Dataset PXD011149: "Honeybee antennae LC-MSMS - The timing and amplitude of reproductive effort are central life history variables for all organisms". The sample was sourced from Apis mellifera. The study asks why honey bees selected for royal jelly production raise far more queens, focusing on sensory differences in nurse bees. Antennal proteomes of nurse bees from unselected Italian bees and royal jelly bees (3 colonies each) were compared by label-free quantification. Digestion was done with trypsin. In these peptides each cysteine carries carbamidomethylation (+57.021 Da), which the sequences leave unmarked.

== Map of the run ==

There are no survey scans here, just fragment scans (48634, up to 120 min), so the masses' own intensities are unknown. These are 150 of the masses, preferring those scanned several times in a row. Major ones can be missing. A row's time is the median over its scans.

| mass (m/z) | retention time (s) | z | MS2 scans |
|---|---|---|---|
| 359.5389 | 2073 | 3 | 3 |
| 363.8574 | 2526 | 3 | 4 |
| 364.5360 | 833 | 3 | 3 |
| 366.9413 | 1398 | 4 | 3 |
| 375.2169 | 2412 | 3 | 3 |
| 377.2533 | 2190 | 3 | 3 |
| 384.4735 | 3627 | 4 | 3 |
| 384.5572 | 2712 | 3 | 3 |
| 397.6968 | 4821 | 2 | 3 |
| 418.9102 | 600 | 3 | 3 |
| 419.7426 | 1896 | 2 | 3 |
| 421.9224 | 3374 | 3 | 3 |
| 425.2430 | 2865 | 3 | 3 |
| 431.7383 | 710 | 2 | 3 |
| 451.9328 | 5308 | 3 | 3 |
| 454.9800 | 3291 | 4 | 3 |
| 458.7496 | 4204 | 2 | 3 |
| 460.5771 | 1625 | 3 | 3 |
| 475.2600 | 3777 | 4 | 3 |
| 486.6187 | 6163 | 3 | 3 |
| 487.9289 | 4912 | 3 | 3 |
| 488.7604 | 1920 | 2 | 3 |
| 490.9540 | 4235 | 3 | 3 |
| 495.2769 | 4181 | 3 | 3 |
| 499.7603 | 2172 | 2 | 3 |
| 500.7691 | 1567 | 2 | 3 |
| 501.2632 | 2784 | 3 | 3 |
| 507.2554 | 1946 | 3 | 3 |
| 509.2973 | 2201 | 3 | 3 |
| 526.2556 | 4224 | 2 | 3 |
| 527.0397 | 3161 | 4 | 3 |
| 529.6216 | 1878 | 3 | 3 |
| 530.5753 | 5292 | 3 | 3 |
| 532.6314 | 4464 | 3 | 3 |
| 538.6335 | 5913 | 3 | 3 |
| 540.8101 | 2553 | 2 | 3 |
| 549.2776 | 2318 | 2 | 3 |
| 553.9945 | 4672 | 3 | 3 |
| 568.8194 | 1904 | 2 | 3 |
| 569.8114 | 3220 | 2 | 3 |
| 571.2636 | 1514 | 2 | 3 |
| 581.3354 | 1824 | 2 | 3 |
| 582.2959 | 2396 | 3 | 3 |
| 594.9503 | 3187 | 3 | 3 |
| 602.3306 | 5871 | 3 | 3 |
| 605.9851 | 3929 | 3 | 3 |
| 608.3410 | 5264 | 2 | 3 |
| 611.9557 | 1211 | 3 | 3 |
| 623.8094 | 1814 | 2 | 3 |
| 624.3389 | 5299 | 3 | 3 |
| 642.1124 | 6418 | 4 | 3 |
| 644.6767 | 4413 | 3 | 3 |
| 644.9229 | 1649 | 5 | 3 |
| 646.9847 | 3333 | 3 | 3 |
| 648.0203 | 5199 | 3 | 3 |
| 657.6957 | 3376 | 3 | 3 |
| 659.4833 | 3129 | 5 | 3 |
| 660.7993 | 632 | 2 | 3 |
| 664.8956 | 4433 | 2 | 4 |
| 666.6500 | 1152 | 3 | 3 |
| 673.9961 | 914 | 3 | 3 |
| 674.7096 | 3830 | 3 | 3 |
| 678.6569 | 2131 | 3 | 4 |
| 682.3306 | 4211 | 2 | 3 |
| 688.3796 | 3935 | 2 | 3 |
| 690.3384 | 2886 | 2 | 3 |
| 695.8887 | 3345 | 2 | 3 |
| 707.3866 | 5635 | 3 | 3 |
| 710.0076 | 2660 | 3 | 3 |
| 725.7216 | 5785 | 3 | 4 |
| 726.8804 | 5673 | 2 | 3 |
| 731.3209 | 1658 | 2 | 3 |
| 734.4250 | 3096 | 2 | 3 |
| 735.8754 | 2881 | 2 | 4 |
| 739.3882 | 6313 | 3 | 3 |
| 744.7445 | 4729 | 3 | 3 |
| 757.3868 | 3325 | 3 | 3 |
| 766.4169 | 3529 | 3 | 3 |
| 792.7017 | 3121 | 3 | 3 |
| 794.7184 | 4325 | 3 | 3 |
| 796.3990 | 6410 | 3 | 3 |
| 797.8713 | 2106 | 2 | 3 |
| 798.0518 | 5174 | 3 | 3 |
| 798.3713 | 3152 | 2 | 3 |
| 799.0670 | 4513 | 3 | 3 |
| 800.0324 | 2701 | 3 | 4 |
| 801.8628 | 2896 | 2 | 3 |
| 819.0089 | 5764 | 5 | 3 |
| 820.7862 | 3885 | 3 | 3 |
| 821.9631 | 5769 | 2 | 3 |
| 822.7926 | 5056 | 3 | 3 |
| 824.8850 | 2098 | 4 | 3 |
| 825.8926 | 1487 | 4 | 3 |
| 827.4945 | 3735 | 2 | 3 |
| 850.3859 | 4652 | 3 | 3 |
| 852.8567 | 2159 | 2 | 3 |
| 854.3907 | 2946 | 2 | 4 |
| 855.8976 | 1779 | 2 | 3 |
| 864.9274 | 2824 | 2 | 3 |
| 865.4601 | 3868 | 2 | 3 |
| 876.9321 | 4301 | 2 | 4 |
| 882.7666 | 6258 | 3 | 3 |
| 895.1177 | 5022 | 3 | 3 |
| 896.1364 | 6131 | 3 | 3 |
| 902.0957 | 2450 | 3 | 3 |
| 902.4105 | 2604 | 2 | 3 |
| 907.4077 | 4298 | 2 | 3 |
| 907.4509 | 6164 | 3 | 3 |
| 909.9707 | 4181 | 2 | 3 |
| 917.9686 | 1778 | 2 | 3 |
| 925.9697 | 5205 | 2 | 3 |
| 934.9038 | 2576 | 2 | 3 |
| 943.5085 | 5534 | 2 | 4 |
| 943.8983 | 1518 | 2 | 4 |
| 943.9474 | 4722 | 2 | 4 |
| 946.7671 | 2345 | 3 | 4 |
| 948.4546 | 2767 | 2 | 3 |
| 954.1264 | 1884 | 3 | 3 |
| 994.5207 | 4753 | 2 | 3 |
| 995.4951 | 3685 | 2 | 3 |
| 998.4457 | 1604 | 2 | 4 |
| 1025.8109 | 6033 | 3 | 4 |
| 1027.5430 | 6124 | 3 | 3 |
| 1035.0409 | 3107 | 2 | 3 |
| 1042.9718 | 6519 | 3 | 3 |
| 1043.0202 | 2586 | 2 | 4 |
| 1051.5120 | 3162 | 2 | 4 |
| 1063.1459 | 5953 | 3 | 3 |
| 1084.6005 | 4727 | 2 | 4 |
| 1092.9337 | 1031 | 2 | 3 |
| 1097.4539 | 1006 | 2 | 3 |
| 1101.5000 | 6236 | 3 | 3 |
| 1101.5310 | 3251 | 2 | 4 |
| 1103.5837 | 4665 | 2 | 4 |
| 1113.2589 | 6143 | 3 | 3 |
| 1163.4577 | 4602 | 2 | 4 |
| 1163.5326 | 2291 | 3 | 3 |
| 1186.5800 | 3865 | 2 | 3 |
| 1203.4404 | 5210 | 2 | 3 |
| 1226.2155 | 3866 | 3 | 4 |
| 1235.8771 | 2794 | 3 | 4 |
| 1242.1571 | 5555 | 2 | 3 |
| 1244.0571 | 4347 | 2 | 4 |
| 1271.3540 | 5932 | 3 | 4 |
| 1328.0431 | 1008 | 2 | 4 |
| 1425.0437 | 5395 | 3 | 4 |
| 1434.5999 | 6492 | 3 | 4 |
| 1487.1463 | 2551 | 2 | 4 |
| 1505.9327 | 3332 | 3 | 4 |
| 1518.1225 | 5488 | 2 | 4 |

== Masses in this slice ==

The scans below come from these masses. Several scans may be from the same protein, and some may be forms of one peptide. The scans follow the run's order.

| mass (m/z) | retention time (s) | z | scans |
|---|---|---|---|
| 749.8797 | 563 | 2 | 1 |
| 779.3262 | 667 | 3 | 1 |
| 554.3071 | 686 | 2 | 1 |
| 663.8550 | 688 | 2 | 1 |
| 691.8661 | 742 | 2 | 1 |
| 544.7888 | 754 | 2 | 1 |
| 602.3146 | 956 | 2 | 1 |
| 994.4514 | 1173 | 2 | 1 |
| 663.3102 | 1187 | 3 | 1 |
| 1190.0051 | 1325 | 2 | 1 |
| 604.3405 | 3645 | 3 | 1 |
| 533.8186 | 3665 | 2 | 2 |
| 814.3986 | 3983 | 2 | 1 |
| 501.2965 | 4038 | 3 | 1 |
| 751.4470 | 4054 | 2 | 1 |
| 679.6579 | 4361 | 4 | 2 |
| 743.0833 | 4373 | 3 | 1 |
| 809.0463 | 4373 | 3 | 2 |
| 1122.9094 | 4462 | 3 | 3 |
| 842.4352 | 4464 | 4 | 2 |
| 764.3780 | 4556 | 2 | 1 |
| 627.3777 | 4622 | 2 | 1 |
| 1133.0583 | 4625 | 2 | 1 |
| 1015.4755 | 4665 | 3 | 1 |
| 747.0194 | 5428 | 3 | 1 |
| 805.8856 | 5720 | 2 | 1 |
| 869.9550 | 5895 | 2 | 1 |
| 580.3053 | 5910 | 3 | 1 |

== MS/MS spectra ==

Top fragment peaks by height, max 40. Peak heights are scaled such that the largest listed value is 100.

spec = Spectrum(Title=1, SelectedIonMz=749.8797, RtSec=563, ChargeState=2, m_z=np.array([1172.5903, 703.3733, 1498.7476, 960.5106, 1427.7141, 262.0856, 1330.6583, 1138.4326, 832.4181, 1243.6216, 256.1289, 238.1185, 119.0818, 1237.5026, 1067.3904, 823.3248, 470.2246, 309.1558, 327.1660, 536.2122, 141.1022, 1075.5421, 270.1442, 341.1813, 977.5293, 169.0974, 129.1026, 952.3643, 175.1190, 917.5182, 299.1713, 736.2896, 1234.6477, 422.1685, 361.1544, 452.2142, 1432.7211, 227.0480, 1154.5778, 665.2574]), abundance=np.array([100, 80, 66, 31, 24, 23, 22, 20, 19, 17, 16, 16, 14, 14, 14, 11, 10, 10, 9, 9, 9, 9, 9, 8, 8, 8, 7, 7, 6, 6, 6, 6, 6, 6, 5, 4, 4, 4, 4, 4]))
Putative IDs:
* APSAPDKEPGTSSVR (near certain, 99%)
Labelled peaks: 1172.5903 y11 | 703.3733 y7 | 1498.7476 p | 960.5106 y9 | 1427.7141 y14 | 1330.6583 y13 | 832.4181 y8 | 1243.6216 y12 | 256.1289 b3 | 238.1185 b3-H2O | 470.2246 int(PDKE) | 309.1558 b4-H2O | 327.1660 b4 | 141.1022 a2 | 1075.5421 y10 | 341.1813 int(PDK) | 169.0974 b2 | 175.1190 y1 | 299.1713 a4 | 1154.5778 y11-H2O

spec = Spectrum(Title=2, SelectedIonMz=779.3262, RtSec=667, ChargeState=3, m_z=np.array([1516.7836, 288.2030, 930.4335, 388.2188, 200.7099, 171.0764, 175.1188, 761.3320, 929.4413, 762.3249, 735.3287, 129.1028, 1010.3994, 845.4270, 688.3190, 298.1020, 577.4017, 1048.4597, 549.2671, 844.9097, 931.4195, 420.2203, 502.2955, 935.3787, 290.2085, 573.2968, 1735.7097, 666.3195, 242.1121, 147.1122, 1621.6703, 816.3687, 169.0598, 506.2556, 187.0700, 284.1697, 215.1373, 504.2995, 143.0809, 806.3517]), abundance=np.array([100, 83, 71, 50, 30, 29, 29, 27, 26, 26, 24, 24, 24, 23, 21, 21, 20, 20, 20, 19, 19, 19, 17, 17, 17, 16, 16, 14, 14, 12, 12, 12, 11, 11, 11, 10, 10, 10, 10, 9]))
Putative IDs:
* EGEADVNDGGEEAKEGNEEETK (very likely, 90%)
Labelled peaks: 129.1028 y1-H2O | 298.1020 b3-H2O | 935.3787 y8 | 1735.7097 y16 | 147.1122 y1 | 1621.6703 y15 | 169.0598 b2-H2O | 187.0700 b2 | 806.3517 y7

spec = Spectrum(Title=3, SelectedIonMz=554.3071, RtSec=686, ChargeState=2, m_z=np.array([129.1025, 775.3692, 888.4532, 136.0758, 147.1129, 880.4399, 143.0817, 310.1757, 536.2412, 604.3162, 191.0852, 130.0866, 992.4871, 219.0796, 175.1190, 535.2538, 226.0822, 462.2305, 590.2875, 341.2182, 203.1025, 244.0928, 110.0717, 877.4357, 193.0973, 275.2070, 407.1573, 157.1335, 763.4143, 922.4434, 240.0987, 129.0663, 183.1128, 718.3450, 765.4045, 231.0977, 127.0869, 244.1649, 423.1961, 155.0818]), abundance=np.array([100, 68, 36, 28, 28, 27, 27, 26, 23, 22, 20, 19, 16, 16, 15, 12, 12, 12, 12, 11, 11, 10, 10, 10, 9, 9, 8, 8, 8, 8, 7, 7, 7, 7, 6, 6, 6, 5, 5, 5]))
Putative IDs: no peptide assigned

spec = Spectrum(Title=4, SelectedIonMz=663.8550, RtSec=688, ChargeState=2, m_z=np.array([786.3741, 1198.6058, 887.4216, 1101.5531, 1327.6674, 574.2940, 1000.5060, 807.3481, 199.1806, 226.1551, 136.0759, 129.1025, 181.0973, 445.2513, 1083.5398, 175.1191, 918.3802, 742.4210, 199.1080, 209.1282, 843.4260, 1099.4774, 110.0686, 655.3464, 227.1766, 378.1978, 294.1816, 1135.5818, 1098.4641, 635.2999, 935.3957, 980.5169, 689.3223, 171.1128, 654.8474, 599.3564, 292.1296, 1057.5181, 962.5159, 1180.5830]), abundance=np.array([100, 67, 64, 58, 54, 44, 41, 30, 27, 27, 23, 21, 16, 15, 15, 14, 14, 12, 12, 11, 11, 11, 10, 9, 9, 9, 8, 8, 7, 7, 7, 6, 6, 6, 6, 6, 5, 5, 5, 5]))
Putative IDs:
* KPTITPDEGNVR (near certain, 99%)
Labelled peaks: 786.3741 y7 | 1198.6058 y11 | 887.4216 y8 | 1101.5531 y10 | 574.2940 y5 | 1000.5060 y9 | 226.1551 b2 | 181.0973 int(PT-H2O) | 445.2513 y4 | 1083.5398 y10-H2O | 175.1191 y1 | 199.1080 int(PT) | 209.1282 b2-NH3 | 655.3464 p-NH3++ | 689.3223 y6 | 171.1128 int(PT-CO) | 654.8474 p-H2O++
Likely also present: IIYQGDQESSGK, 2+, precursor 662.82. Ions: 227.1766 b2 | 378.1978 y4 | 635.2999 y6 | 807.3481 y8 | 1098.4641 y10

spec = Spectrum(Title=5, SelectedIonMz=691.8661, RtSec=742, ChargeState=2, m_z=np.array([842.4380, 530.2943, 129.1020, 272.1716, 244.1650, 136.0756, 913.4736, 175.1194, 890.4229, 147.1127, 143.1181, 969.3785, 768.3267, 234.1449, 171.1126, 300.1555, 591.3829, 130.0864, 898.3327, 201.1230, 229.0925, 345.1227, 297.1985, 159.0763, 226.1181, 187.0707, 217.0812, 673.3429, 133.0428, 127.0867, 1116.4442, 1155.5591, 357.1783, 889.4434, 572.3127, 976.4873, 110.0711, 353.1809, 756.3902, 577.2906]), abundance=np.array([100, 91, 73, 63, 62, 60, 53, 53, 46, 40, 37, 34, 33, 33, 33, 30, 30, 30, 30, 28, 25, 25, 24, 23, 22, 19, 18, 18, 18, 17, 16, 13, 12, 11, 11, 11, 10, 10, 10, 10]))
Putative IDs:
* AVEGIAPSQPQASK (near certain, 99%)
Labelled peaks: 842.4380 y8 | 530.2943 y5 | 129.1020 y1-H2O | 913.4736 y9 | 147.1127 y1 | 143.1181 a2 | 234.1449 y2 | 171.1126 b2 | 300.1555 b3 | 130.0864 y1-NH3 | 357.1783 b4

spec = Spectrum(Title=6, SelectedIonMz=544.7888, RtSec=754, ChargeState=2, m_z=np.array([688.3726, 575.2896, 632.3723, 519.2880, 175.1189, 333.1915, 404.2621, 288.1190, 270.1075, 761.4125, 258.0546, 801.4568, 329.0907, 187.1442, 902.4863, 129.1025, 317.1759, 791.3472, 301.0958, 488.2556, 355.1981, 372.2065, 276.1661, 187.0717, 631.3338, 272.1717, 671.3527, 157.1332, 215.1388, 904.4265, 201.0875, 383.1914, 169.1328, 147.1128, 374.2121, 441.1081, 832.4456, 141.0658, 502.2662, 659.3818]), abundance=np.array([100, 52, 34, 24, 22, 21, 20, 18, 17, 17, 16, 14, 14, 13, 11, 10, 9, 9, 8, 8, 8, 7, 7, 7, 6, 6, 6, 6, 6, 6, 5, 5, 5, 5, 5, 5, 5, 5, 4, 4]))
Putative IDs:
* ADTILSNQAR (near certain, 99%)
Labelled peaks: 688.3726 y6 | 575.2896 y5 | 175.1189 y1 | 288.1190 b3 | 270.1075 b3-H2O | 801.4568 y7 | 187.1442 int(TI-CO) | 488.2556 y4 | 187.0717 b2 | 671.3527 y6-NH3 | 215.1388 int(TI) | 383.1914 b4-H2O | 374.2121 y3

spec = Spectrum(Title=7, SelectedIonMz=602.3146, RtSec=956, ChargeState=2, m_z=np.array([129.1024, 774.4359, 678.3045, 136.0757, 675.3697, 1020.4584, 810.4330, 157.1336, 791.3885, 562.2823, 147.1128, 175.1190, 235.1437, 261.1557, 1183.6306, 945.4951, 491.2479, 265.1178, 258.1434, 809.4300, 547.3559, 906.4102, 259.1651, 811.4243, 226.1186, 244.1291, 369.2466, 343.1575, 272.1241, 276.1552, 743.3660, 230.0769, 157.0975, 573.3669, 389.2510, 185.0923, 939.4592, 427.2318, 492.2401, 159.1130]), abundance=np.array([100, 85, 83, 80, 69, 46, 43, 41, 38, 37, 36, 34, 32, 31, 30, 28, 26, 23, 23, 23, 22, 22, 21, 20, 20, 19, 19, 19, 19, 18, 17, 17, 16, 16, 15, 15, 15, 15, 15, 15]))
Putative IDs:
* KVNEELTENK (very likely, 90%)
Labelled peaks: 129.1024 y1-H2O | 147.1128 y1 | 261.1557 y2 | 491.2479 y4 | 244.1291 y2-NH3
Likely also present: AINDLGEDTTR, 2+, precursor 602.79. Ions: 175.1190 y1 | 492.2401 y4 | 678.3045 y6 | 791.3885 y7 | 906.4102 y8 | 1020.4584 y9

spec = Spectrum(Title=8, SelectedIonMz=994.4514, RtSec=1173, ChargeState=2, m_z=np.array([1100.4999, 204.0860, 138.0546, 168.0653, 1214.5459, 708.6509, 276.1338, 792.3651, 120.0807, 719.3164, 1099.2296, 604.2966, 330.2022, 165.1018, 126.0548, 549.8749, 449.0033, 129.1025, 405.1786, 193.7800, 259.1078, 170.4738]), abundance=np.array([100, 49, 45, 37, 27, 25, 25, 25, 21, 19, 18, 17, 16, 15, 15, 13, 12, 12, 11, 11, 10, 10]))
Putative IDs:
* FQEPGSQNPNAVDEAQEK (very likely, 90%)
Labelled peaks: 1100.4999 y10 | 1214.5459 y11 | 276.1338 b2 | 792.3651 y15++ | 120.0807 immonium F | 719.3164 y6 | 604.2966 y5 | 129.1025 y1-H2O | 405.1786 b3 | 259.1078 b2-NH3

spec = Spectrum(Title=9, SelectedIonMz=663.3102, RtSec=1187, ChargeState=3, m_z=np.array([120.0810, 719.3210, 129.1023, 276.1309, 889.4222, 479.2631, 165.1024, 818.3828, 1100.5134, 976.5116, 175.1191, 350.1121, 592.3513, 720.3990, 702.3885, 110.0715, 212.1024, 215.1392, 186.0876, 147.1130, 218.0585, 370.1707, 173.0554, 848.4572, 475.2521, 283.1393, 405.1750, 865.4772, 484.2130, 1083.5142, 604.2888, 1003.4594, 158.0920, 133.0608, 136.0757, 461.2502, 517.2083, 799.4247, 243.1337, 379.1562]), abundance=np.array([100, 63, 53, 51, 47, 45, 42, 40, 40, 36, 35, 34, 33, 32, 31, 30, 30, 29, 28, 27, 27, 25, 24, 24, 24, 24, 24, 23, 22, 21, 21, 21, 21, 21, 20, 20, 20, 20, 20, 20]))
The same neutral mass as scan 8, at another charge and at about the same time. Recurring here: scan 8's b2, b3, y5, y6 and y10.
Putative IDs:
* FQEPGSQNPNAVDEAQEK (very likely, 90%)
Labelled peaks: 120.0810 immonium F | 719.3210 y6 | 129.1023 y1-H2O | 276.1309 b2 | 889.4222 y8 | 818.3828 y7 | 1100.5134 y10 | 147.1130 y1 | 370.1707 int(PGSQ) | 475.2521 y4 | 283.1393 int(PNA) | 405.1750 b3 | 484.2130 b4-H2O | 604.2888 y5 | 1003.4594 y9

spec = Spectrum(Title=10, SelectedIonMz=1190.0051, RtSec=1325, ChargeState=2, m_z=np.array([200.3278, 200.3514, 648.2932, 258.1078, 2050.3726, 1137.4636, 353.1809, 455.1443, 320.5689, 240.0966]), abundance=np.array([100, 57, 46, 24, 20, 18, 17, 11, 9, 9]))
Putative IDs:
* EQLVEGDGGGAGGDGDSMVGGGNSEK (toss-up, 60%)
Labelled peaks: 648.2932 y7 | 258.1078 b2 | 1137.4636 y12 | 353.1809 b3-H2O | 240.0966 b2-H2O

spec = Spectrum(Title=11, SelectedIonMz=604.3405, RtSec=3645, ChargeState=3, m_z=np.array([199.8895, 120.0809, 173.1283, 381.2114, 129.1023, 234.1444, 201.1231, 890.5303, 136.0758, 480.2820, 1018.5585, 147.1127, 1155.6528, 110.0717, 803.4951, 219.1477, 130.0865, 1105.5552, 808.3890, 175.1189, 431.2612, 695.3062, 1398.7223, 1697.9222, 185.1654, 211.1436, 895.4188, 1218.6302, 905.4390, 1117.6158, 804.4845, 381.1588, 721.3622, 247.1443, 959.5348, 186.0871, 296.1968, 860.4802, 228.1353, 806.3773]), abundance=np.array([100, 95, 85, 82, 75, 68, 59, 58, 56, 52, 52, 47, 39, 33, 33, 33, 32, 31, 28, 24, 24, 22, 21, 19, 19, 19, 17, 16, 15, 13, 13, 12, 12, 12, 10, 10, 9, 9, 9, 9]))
Putative IDs:
* LSIVNEHQSPLIVFSK (near certain, 99%)
Labelled peaks: 120.0809 immonium F | 173.1283 a2 | 381.2114 y3 | 129.1023 y1-H2O | 234.1444 y2 | 201.1231 b2 | 890.5303 y8 | 480.2820 y4 | 147.1127 y1 | 1155.6528 y10 | 110.0717 immonium H | 803.4951 y7 | 219.1477 int(VF-CO) | 130.0865 y1-NH3 | 1105.5552 b10 | 1398.7223 y12 | 1697.9222 y15 | 211.1436 int(PL) | 1218.6302 b11 | 247.1443 int(VF) | 296.1968 b3-H2O

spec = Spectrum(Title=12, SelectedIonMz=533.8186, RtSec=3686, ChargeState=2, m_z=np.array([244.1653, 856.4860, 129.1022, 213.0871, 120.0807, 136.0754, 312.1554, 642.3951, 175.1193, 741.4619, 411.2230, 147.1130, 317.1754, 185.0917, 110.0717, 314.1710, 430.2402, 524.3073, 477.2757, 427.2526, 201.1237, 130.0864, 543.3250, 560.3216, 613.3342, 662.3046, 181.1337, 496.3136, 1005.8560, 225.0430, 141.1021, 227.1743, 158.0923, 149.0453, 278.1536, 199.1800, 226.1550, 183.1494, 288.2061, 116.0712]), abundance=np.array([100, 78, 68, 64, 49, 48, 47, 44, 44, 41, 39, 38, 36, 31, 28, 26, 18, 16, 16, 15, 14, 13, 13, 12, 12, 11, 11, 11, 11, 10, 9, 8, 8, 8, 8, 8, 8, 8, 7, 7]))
Putative IDs:
* IPDVVLWPK (near certain, 99%)
Labelled peaks: 244.1653 y2 | 856.4860 y7 | 129.1022 y1-H2O | 312.1554 int(PDV) | 642.3951 y5 | 741.4619 y6 | 411.2230 int(PDVV) | 147.1130 y1 | 314.1710 int(DVV) | 430.2402 y3 | 524.3073 b5 | 477.2757 y8++ | 427.2526 int(DVVL) | 130.0864 y1-NH3 | 543.3250 y4 | 496.3136 a5 | 226.1550 y2-H2O | 183.1494 a2

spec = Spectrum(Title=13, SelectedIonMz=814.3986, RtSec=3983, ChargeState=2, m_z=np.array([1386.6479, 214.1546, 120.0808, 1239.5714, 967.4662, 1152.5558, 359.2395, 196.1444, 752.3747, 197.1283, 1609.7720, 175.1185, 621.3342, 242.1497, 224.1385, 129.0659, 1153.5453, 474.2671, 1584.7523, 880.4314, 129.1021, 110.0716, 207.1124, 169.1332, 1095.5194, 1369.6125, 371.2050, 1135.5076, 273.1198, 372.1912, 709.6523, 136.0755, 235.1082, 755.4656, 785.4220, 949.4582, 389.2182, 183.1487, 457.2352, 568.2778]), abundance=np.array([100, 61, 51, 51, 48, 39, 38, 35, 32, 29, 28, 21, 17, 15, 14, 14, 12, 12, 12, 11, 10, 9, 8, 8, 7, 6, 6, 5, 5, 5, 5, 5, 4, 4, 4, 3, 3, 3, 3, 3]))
Putative IDs:
* QIFSGQSQMFDALR (near certain, 99%)
Labelled peaks: 1386.6479 y12 | 214.1546 a2 | 120.0808 immonium F | 1239.5714 y11 | 967.4662 y8 | 359.2395 y3 | 752.3747 y6 | 175.1185 y1 | 621.3342 y5 | 242.1497 b2 | 224.1385 b2-H2O | 474.2671 y4 | 880.4314 y7 | 207.1124 int(FS-CO) | 1095.5194 y9 | 1369.6125 y12-NH3 | 371.2050 b3-H2O | 273.1198 int(SGQ) | 372.1912 b3-NH3 | 235.1082 int(FS) | 949.4582 y8-H2O | 389.2182 b3 | 457.2352 y4-NH3

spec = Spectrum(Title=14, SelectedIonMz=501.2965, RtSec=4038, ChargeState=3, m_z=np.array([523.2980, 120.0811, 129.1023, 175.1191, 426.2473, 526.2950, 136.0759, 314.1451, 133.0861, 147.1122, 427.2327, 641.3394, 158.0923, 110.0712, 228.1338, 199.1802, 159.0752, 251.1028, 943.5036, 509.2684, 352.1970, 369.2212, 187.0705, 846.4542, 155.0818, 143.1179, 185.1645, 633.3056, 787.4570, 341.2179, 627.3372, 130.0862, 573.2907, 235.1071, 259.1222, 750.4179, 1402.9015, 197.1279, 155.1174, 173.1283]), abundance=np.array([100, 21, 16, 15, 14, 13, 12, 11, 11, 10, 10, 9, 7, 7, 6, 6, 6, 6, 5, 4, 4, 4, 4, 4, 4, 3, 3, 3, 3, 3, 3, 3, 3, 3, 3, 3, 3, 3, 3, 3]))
Putative IDs:
* NAQLVILNLPGPPR (very likely, 90%)
Labelled peaks: 523.2980 y5 | 175.1191 y1 | 426.2473 y4 | 526.2950 b5 | 314.1451 b3 | 427.2327 b4 | 158.0923 a2 | 228.1338 int(LN) | 509.2684 b5-NH3 | 352.1970 y3-NH3 | 369.2212 y3 | 155.0818 int(PG) | 341.2179 int(QLV) | 750.4179 y7

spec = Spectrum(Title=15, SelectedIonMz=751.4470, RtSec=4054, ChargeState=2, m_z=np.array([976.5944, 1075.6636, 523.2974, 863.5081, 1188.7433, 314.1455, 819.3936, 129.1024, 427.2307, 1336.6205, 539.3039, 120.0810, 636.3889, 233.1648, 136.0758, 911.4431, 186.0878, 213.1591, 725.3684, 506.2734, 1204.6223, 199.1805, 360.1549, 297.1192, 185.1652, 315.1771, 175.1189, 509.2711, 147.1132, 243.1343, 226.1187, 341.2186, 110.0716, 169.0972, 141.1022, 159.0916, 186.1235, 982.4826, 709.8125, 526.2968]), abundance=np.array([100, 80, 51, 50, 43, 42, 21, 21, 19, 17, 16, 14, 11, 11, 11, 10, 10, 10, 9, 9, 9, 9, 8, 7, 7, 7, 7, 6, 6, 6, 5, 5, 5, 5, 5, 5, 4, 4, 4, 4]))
Same neutral mass as scan 14, in a different charge state and at about the same time. The peaks in common include that scan's b3, b4, b5, y1 and y5.
Putative IDs:
* NAQLVILNLPGPPR (near certain, 99%)
Labelled peaks: 976.5944 y9 | 1075.6636 y10 | 523.2974 y5 | 863.5081 y8 | 1188.7433 y11 | 314.1455 b3 | 427.2307 b4 | 636.3889 y6 | 186.0878 b2 | 213.1591 int(LV) | 506.2734 y5-NH3 | 297.1192 b3-NH3 | 185.1652 int(LV-CO) | 175.1189 y1 | 509.2711 b5-NH3 | 341.2186 int(QLV) | 526.2968 b5
Likely also present: FIPAKPFDPEQAWADHLNR, 3+, precursor 751.38. Ions: 539.3039 y4 | 725.3684 y6 | 911.4431 y7 | 982.4826 y8

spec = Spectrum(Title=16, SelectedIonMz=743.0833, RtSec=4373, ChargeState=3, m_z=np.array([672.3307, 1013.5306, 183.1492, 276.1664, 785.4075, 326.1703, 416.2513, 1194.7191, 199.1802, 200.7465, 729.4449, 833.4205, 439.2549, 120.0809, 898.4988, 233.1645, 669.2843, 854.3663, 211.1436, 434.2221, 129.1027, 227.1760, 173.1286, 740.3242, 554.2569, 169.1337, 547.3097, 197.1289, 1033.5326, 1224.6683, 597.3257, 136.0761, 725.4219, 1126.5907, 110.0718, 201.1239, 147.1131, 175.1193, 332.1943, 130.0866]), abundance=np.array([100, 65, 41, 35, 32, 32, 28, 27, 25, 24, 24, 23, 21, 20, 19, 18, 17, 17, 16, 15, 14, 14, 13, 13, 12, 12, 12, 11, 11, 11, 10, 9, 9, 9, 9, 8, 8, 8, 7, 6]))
Putative IDs:
* LSPDGILHEAPPATVSLLPTAK (toss-up, 60%)
Labelled peaks: 416.2513 y4 | 1194.7191 y12 | 729.4449 y7 | 129.1027 y1-H2O | 173.1286 a2 | 1033.5326 b10 | 110.0718 immonium H | 201.1239 b2 | 147.1131 y1 | 130.0866 y1-NH3
Likely also present: FIPIDILPNEAGGK, 2+, precursor 742.41. Ions: 332.1943 y4 | 672.3307 y7 | 898.4988 y9 | 1013.5306 y10

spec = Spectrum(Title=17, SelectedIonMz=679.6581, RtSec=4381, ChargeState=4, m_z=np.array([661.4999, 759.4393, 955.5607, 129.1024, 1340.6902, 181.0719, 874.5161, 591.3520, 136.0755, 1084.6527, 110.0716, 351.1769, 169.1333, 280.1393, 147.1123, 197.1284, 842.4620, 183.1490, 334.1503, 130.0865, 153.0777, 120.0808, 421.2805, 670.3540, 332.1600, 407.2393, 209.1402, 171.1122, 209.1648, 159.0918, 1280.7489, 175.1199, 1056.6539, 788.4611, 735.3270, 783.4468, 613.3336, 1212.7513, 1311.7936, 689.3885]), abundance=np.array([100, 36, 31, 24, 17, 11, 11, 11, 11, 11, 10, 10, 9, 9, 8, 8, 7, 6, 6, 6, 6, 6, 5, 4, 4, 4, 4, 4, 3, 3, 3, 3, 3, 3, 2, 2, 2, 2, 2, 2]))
Putative IDs: unassigned

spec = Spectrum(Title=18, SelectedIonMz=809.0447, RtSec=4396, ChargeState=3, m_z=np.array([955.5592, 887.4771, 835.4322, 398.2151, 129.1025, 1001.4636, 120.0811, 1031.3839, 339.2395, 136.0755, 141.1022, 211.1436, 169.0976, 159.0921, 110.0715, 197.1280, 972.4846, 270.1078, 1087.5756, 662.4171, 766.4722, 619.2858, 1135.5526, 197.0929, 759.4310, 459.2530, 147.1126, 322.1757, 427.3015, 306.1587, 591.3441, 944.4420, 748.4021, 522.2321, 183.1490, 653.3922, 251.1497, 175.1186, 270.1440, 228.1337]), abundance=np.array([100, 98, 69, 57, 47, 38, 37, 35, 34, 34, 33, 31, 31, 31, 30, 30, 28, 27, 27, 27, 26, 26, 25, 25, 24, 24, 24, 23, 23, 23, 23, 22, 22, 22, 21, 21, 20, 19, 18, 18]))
Putative IDs:
* APTAQVQQMGYDYHSLISEMR (very likely, 90%)
Labelled peaks: 835.4322 y7 | 136.0755 immonium Y | 141.1022 a2 | 169.0976 b2 | 110.0715 immonium H | 972.4846 y8 | 1135.5526 y9 | 306.1587 y2 | 748.4021 y6 | 522.2321 y4 | 175.1186 y1 | 270.1440 b3
Likely also present: DMHGDSPYQIMFGPDICGPGTK, 3+, precursor 808.35. Ions: 147.1126 y1 | 459.2530 y5 | 619.2858 y6 | 944.4420 y9 | 1001.4636 y10 | 1031.3839 b9

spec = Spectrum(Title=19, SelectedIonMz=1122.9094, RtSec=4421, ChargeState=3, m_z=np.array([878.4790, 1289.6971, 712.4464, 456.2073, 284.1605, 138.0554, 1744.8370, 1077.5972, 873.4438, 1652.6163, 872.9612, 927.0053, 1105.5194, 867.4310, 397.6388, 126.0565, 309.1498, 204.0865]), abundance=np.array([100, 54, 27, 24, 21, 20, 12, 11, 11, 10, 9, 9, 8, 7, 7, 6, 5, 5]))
Putative IDs:
* ISTLLNSLSDYSNTIPAATDPDAKPPPVQGGAR (toss-up, 60%)
Labelled peaks: 878.4790 y9 | 1289.6971 y13 | 456.2073 int(PAATD) | 284.1605 b3-H2O | 1077.5972 y11 | 872.9612 y18++

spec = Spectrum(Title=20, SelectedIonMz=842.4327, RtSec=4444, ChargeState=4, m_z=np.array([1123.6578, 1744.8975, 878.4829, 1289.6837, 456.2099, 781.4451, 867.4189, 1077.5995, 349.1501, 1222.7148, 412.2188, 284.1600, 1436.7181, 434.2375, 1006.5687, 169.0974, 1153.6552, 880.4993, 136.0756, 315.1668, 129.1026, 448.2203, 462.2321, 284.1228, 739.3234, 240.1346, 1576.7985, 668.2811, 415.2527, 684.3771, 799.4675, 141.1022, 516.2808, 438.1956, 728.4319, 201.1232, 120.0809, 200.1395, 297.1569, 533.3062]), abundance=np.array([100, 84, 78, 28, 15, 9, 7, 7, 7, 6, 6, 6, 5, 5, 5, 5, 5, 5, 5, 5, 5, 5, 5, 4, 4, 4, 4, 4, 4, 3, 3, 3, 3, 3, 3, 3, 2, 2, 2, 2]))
Putative IDs:
* ISTLLNSLSDYSNTIPAATDPDAKPPPVQGGAR (very likely, 90%)
Labelled peaks: 1744.8975 y18 | 878.4829 y9 | 1289.6837 y13 | 456.2099 int(PAATD) | 781.4451 y8 | 1077.5995 y11 | 412.2188 int(PDAK) | 284.1600 b3-H2O | 1006.5687 y10 | 169.0974 int(PA) | 136.0756 immonium Y | 315.1668 int(LNS) | 284.1228 int(PDA) | 240.1346 int(PAA) | 1576.7985 y16 | 415.2527 b4 | 684.3771 y7 | 141.1022 int(PA-CO) | 201.1232 b2 | 200.1395 int(AK) | 297.1569 int(LNS-H2O)

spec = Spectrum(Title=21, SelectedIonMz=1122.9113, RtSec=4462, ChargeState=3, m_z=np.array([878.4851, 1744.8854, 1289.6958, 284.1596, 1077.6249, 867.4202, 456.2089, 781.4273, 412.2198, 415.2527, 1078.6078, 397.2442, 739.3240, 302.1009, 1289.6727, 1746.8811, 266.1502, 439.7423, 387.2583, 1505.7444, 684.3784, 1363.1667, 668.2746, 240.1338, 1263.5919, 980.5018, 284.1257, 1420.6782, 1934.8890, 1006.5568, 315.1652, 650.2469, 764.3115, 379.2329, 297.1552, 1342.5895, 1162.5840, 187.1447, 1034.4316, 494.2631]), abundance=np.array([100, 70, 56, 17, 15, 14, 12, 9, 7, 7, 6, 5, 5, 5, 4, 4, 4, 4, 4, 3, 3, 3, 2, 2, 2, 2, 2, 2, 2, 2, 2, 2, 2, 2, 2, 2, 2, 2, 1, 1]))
The same neutral mass as scan 20, in a different charge state and at about the same time. The peaks in common include that scan's b4, y7, y8, y9, y10, y13 and y18.
Putative IDs:
* ISTLLNSLSDYSNTIPAATDPDAKPPPVQGGAR (very likely, 90%)
Labelled peaks: 878.4851 y9 | 1744.8854 y18 | 1289.6958 y13 | 284.1596 b3-H2O | 1077.6249 y11 | 456.2089 int(PAATD) | 781.4273 y8 | 412.2198 int(PDAK) | 415.2527 b4 | 397.2442 b4-H2O | 439.7423 y9++ | 387.2583 a4 | 1505.7444 y15 | 684.3784 y7 | 1363.1667 y27++ | 240.1338 int(PAA) | 1006.5568 y10 | 315.1652 int(LNS) | 297.1552 int(LNS-H2O)

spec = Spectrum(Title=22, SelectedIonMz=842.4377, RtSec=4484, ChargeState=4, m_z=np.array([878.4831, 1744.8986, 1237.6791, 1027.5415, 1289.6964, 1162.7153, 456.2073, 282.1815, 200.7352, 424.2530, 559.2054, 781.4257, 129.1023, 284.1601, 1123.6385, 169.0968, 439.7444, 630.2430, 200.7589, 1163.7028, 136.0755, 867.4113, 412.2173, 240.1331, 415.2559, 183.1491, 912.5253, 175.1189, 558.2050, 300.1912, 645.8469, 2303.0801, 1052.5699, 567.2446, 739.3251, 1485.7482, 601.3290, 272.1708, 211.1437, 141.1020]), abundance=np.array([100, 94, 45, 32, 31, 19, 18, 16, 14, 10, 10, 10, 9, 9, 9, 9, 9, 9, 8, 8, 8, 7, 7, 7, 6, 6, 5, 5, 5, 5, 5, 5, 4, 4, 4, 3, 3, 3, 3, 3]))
The same neutral mass as scan 21, at another charge and at about the same time. Recurring here: scan 21's b4, y8, y9, y9++, y13 and y18.
Putative IDs:
* ISTLLNSLSDYSNTIPAATDPDAKPPPVQGGAR (toss-up, 60%)
Labelled peaks: 878.4831 y9 | 1744.8986 y18 | 1289.6964 y13 | 456.2073 int(PAATD) | 282.1815 int(IPA) | 781.4257 y8 | 284.1601 b3-H2O | 169.0968 int(PA) | 439.7444 y9++ | 136.0755 immonium Y | 412.2173 int(PDAK) | 240.1331 int(PAA) | 415.2559 b4 | 183.1491 int(IP-CO) | 175.1189 y1 | 211.1437 int(IP) | 141.1020 int(PA-CO)

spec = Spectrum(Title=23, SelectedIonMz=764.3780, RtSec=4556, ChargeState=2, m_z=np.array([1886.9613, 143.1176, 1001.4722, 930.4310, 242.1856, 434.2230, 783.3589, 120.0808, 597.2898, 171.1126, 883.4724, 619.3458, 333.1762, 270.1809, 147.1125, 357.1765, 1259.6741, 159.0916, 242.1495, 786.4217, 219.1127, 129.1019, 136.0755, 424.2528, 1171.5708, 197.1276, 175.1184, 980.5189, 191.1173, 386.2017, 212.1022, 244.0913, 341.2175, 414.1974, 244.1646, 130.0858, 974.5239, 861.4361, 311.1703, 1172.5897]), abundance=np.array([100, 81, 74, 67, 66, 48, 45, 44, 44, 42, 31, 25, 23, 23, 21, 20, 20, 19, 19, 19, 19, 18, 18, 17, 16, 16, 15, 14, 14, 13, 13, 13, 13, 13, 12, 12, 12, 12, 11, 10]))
Putative IDs:
* IGADGLAFWYTGEK (near certain, 99%)
Labelled peaks: 143.1176 a2 | 1001.4722 y8 | 930.4310 y7 | 434.2230 y4 | 783.3589 y6 | 120.0808 immonium F | 597.2898 y5 | 171.1126 b2 | 333.1762 y3 | 147.1125 y1 | 357.1765 b4 | 159.0916 immonium W | 242.1495 b3 | 219.1127 int(AF) | 129.1019 y1-H2O | 136.0755 immonium Y | 1171.5708 y10 | 191.1173 int(AF-CO) | 386.2017 a5 | 244.0913 int(GAD) | 414.1974 b5 | 130.0858 y1-NH3

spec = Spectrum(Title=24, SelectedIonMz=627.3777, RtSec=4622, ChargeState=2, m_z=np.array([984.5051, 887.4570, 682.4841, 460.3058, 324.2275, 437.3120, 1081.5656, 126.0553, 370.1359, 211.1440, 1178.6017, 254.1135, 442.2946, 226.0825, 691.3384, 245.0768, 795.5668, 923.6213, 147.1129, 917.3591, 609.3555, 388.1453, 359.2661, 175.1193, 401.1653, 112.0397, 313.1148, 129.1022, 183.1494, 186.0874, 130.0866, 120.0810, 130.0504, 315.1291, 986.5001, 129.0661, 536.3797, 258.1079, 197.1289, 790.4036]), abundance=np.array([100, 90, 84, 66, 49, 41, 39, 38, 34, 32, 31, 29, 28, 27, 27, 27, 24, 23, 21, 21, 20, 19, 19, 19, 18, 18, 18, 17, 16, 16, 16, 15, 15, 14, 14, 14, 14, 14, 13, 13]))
Putative IDs:
* [+42.0106]-SNSGAIPLILVK (near certain, 99%)
Labelled peaks: 682.4841 y6 | 324.2275 int(IPL) | 437.3120 int(IPLI) | 370.1359 b4-H2O | 226.0825 b2-H2O | 795.5668 y7 | 923.6213 y9 | 147.1129 y1 | 388.1453 b4 | 359.2661 y3 | 313.1148 b3-H2O | 129.1022 y1-H2O | 130.0866 y1-NH3 | 130.0504 b1 | 536.3797 int(PLILV)

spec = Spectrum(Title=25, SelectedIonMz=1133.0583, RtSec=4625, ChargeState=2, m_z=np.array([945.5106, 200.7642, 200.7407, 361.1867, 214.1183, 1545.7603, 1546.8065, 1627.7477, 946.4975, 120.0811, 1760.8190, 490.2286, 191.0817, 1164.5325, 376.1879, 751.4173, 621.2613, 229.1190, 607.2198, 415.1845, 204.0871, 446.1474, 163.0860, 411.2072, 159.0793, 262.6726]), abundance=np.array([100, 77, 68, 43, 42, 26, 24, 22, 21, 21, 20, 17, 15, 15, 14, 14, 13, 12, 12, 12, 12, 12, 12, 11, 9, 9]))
Putative IDs:
* VNFVEMPTDTSVPVGTEAMLK (toss-up, 60%)
Labelled peaks: 945.5106 y9 | 361.1867 b3 | 214.1183 b2 | 1545.7603 y15 | 120.0811 immonium F | 490.2286 int(NFVE) | 376.1879 int(FVE) | 415.1845 int(PTDT)

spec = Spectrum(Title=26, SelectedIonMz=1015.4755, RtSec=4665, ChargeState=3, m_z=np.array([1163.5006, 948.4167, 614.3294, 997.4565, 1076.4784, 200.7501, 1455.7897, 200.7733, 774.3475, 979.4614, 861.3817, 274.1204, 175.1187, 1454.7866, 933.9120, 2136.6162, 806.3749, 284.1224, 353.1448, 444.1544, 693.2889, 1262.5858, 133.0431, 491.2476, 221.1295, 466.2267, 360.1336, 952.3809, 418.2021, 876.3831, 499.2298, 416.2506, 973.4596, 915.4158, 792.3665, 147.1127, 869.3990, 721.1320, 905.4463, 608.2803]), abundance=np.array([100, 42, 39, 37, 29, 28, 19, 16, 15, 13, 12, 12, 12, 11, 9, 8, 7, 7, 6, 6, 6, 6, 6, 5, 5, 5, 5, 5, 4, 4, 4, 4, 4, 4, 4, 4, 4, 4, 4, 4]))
Putative IDs:
* LCAQYGLVCIPFGGGTSVSGASSCPVNER picked at isotope +1 (very likely, 90%)
Labelled peaks: 1163.5006 y11 | 948.4167 y8 | 614.3294 y5 | 1076.4784 y10 | 774.3475 y6 | 861.3817 y7 | 274.1204 b2 | 175.1187 y1 | 806.3749 b7 | 693.2889 b6 | 1262.5858 y12 | 133.0431 immonium C(cam) | 360.1336 int(CAQ) | 418.2021 y3 | 876.3831 y18-NH3++ | 905.4463 b8

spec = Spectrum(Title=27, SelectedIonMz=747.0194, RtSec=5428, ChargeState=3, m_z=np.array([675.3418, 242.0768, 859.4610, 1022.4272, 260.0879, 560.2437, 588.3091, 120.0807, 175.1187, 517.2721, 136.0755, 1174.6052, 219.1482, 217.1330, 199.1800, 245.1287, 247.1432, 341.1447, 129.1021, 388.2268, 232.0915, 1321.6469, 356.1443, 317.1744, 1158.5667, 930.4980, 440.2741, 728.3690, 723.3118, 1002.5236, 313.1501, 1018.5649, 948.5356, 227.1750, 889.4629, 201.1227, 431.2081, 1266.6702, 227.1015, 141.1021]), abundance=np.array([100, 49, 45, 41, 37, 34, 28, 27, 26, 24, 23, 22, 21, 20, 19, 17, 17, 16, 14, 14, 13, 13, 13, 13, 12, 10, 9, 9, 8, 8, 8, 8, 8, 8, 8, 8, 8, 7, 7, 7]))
Putative IDs:
* DGSVPFWEYGGNAIASAENVR (near certain, 99%)
Labelled peaks: 675.3418 y6 | 242.0768 b3-H2O | 859.4610 y8 | 260.0879 b3 | 588.3091 y5 | 120.0807 immonium F | 175.1187 y1 | 517.2721 y4 | 136.0755 immonium Y | 217.1330 int(PF-CO) | 245.1287 int(PF) | 341.1447 b4-H2O | 388.2268 y3 | 232.0915 a3 | 1321.6469 y13 | 930.4980 y9 | 728.3690 y7-H2O | 723.3118 int(PFWEY) | 431.2081 int(PFW)

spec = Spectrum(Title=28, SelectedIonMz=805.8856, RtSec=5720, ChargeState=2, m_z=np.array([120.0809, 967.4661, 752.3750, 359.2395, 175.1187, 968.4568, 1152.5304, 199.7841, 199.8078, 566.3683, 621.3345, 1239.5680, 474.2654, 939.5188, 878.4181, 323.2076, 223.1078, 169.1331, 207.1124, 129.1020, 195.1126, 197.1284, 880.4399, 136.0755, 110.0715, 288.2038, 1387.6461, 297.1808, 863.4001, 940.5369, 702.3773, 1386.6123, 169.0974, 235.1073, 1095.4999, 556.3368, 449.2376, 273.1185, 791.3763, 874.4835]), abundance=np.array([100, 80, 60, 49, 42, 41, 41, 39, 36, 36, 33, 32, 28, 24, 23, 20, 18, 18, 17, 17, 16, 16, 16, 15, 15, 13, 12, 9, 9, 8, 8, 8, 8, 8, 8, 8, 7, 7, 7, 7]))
Relative to scan 13, this peptide measures about 17.03 Da lighter. The peaks in common include scan 13's y1, y3, y4, y5, y6, y7, y8 and y11.
Putative IDs:
* [-17.0265]-QIFSGQSQMFDALR (near certain, 99%)
Labelled peaks: 120.0809 immonium F | 967.4661 y8 | 752.3750 y6 | 359.2395 y3 | 175.1187 y1 | 621.3345 y5 | 1239.5680 y11 | 474.2654 y4 | 207.1124 b2-H2O | 197.1284 a2 | 880.4399 y7 | 288.2038 y2 | 863.4001 y7-NH3 | 235.1073 int(FS) | 273.1185 int(SGQ)

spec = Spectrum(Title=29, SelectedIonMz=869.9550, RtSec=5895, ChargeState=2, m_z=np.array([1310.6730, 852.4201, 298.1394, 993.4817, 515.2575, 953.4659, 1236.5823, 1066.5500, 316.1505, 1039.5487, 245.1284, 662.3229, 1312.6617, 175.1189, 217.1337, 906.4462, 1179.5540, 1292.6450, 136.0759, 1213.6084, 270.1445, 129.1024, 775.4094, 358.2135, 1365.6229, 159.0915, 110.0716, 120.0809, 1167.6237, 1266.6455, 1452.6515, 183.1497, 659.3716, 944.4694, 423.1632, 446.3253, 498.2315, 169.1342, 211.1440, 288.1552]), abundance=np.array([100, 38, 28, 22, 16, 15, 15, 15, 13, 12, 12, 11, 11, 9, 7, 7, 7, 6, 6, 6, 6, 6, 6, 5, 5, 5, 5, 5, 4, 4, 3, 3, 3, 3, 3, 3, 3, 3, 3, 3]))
Putative IDs:
* DSIIPFLTPFATSSSR (very likely, 90%)
Labelled peaks: 1310.6730 y12 | 852.4201 y8 | 298.1394 b3-H2O | 953.4659 y9 | 1066.5500 y10 | 316.1505 b3 | 245.1284 int(PF) | 175.1189 y1 | 217.1337 int(PF-CO) | 1213.6084 y11 | 358.2135 int(IPF) | 120.0809 immonium F | 183.1497 int(IP-CO) | 211.1440 int(IP) | 288.1552 a3
Likely also present: SSLSEGWSMIFPGADR, 2+, precursor 870.41. Ions: 515.2575 y5 | 662.3229 y6 | 775.4094 y7 | 906.4462 y8 | 993.4817 y9 | 1179.5540 y10 | 1236.5823 y11 | 1365.6229 y12 | 1452.6515 y13

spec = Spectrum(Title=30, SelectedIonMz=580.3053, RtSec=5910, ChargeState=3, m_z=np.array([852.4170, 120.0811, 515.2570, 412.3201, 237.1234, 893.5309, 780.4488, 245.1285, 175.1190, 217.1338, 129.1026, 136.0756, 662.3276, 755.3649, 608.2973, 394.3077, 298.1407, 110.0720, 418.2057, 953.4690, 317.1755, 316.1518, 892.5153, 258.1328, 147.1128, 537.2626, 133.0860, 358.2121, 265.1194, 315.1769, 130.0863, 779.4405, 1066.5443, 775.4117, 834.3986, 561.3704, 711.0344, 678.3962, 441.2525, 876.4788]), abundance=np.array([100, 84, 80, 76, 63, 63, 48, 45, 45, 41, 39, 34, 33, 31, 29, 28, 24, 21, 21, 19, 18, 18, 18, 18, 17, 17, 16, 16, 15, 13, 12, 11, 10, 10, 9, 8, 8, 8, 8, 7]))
Same neutral mass as scan 29, in a different charge state and at about the same time. The peaks in common include that scan's b3, y1, y8, y9 and y10.
Putative IDs:
* DSIIPFLTPFATSSSR (near certain, 99%)
Labelled peaks: 852.4170 y8 | 120.0811 immonium F | 245.1285 y2-NH3 | 175.1190 y1 | 755.3649 y7 | 608.2973 y6 | 298.1407 b3-H2O | 418.2057 y4-H2O | 953.4690 y9 | 316.1518 b3 | 537.2626 y5 | 358.2121 int(IPF) | 1066.5443 y10 | 834.3986 y8-H2O

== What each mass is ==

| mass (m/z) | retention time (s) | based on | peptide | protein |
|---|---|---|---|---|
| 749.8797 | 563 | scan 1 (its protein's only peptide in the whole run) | APSAPDKEPGTSSVR | Charged multivesicular body protein 5 (A0A7M7R352) (rests on one peptide) |
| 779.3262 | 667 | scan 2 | EGEADVNDGGEEAKEGNEEETK | Solute carrier family 12 member 7 isoform X6 (A0A7M7LSF9) |
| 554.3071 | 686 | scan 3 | unknown | - |
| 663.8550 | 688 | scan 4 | KPTITPDEGNVR | Solute carrier family 12 member 7 isoform X6 (A0A7M7LSF9) |
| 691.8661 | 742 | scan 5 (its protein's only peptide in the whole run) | AVEGIAPSQPQASK | Eukaryotic translation initiation factor 2A (A0A7M7RBB8) (rests on one peptide) |
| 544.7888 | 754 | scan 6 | ADTILSNQAR | Protein ERGIC-53 (A0A7M7LRS3) |
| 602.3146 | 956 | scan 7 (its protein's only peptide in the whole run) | KVNEELTENK | Adenosine receptor A2b (A0A7M7R599) (rests on one peptide) |
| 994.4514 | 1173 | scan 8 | FQEPGSQNPNAVDEAQEK | Solute carrier family 12 member 7 isoform X6 (A0A7M7LSF9) |
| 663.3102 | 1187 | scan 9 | FQEPGSQNPNAVDEAQEK | Solute carrier family 12 member 7 isoform X6 (A0A7M7LSF9) |
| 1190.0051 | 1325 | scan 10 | EQLVEGDGGGAGGDGDSMVGGGNSEK (uncertain) | Solute carrier family 12 member 7 isoform X6 (A0A7M7LSF9), if the peptide is right |
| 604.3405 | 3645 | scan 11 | LSIVNEHQSPLIVFSK | Uncharacterized protein LOC408570 (A0A7M7MWJ1) |
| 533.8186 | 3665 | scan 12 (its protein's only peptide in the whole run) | IPDVVLWPK | Alkylglycerone-phosphate synthase (A0A7M7MX03) (rests on one peptide) |
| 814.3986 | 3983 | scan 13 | QIFSGQSQMFDALR | Protein ERGIC-53 (A0A7M7LRS3) |
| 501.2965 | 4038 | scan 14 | NAQLVILNLPGPPR | Solute carrier family 12 member 7 isoform X6 (A0A7M7LSF9) |
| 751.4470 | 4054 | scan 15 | NAQLVILNLPGPPR | Solute carrier family 12 member 7 isoform X6 (A0A7M7LSF9) |
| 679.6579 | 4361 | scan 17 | unknown | - |
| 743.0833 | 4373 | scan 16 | LSPDGILHEAPPATVSLLPTAK (uncertain) | Uncharacterized protein LOC408570 (A0A7M7MWJ1), if the peptide is right |
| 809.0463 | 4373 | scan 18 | APTAQVQQMGYDYHSLISEMR | Protein ERGIC-53 (A0A7M7LRS3) |
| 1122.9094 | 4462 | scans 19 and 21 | ISTLLNSLSDYSNTIPAATDPDAKPPPVQGGAR | Solute carrier family 12 member 7 isoform X6 (A0A7M7LSF9) |
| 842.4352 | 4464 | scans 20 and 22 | ISTLLNSLSDYSNTIPAATDPDAKPPPVQGGAR | Solute carrier family 12 member 7 isoform X6 (A0A7M7LSF9) |
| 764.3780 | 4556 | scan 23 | IGADGLAFWYTGEK | Protein ERGIC-53 (A0A7M7LRS3) |
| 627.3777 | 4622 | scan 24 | [+42.0106]-SNSGAIPLILVK | Solute carrier family 12 member 7 isoform X6 (A0A7M7LSF9) |
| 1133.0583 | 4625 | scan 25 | VNFVEMPTDTSVPVGTEAMLK (uncertain) | Uncharacterized protein LOC408570 (A0A7M7MWJ1), if the peptide is right |
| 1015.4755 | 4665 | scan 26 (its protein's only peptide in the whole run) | LCAQYGLVCIPFGGGTSVSGASSCPVNER picked at isotope +1 | Alkylglycerone-phosphate synthase (A0A7M7MX03) (rests on one peptide) |
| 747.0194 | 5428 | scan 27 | DGSVPFWEYGGNAIASAENVR | Protein ERGIC-53 (A0A7M7LRS3) |
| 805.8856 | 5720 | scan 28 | [-17.0265]-QIFSGQSQMFDALR | Protein ERGIC-53 (A0A7M7LRS3) |
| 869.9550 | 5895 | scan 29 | DSIIPFLTPFATSSSR | Solute carrier family 12 member 7 isoform X6 (A0A7M7LSF9) |
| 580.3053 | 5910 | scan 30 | DSIIPFLTPFATSSSR | Solute carrier family 12 member 7 isoform X6 (A0A7M7LSF9) |

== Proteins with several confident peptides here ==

- Scans 2, 4, 8, 9, 14, 15, 20, 21, 24, 29 and 30: 7 peptides of Solute carrier family 12 member 7 isoform X6 (LOC411113, A0A7M7LSF9). These scans cover residues 2-13, 62-94, 502-517, 953-970, 979-1000, 1033-1044 and 1062-1075 of its 1114 residues. Scans 10, 19 and 22 may belong here too.
- Scans 6, 13, 18, 23, 27 and 28: 5 peptides of Protein ERGIC-53 (550798, A0A7M7LRS3). These scans cover residues 46-66, 104-117, 320-333 and 410-440 of its 504 residues.
- Scans 12 and 26: 2 peptides of Alkylglycerone-phosphate synthase (LOC725343, A0A7M7MX03). These scans cover residues 146-154 and 165-193 of its 610 residues.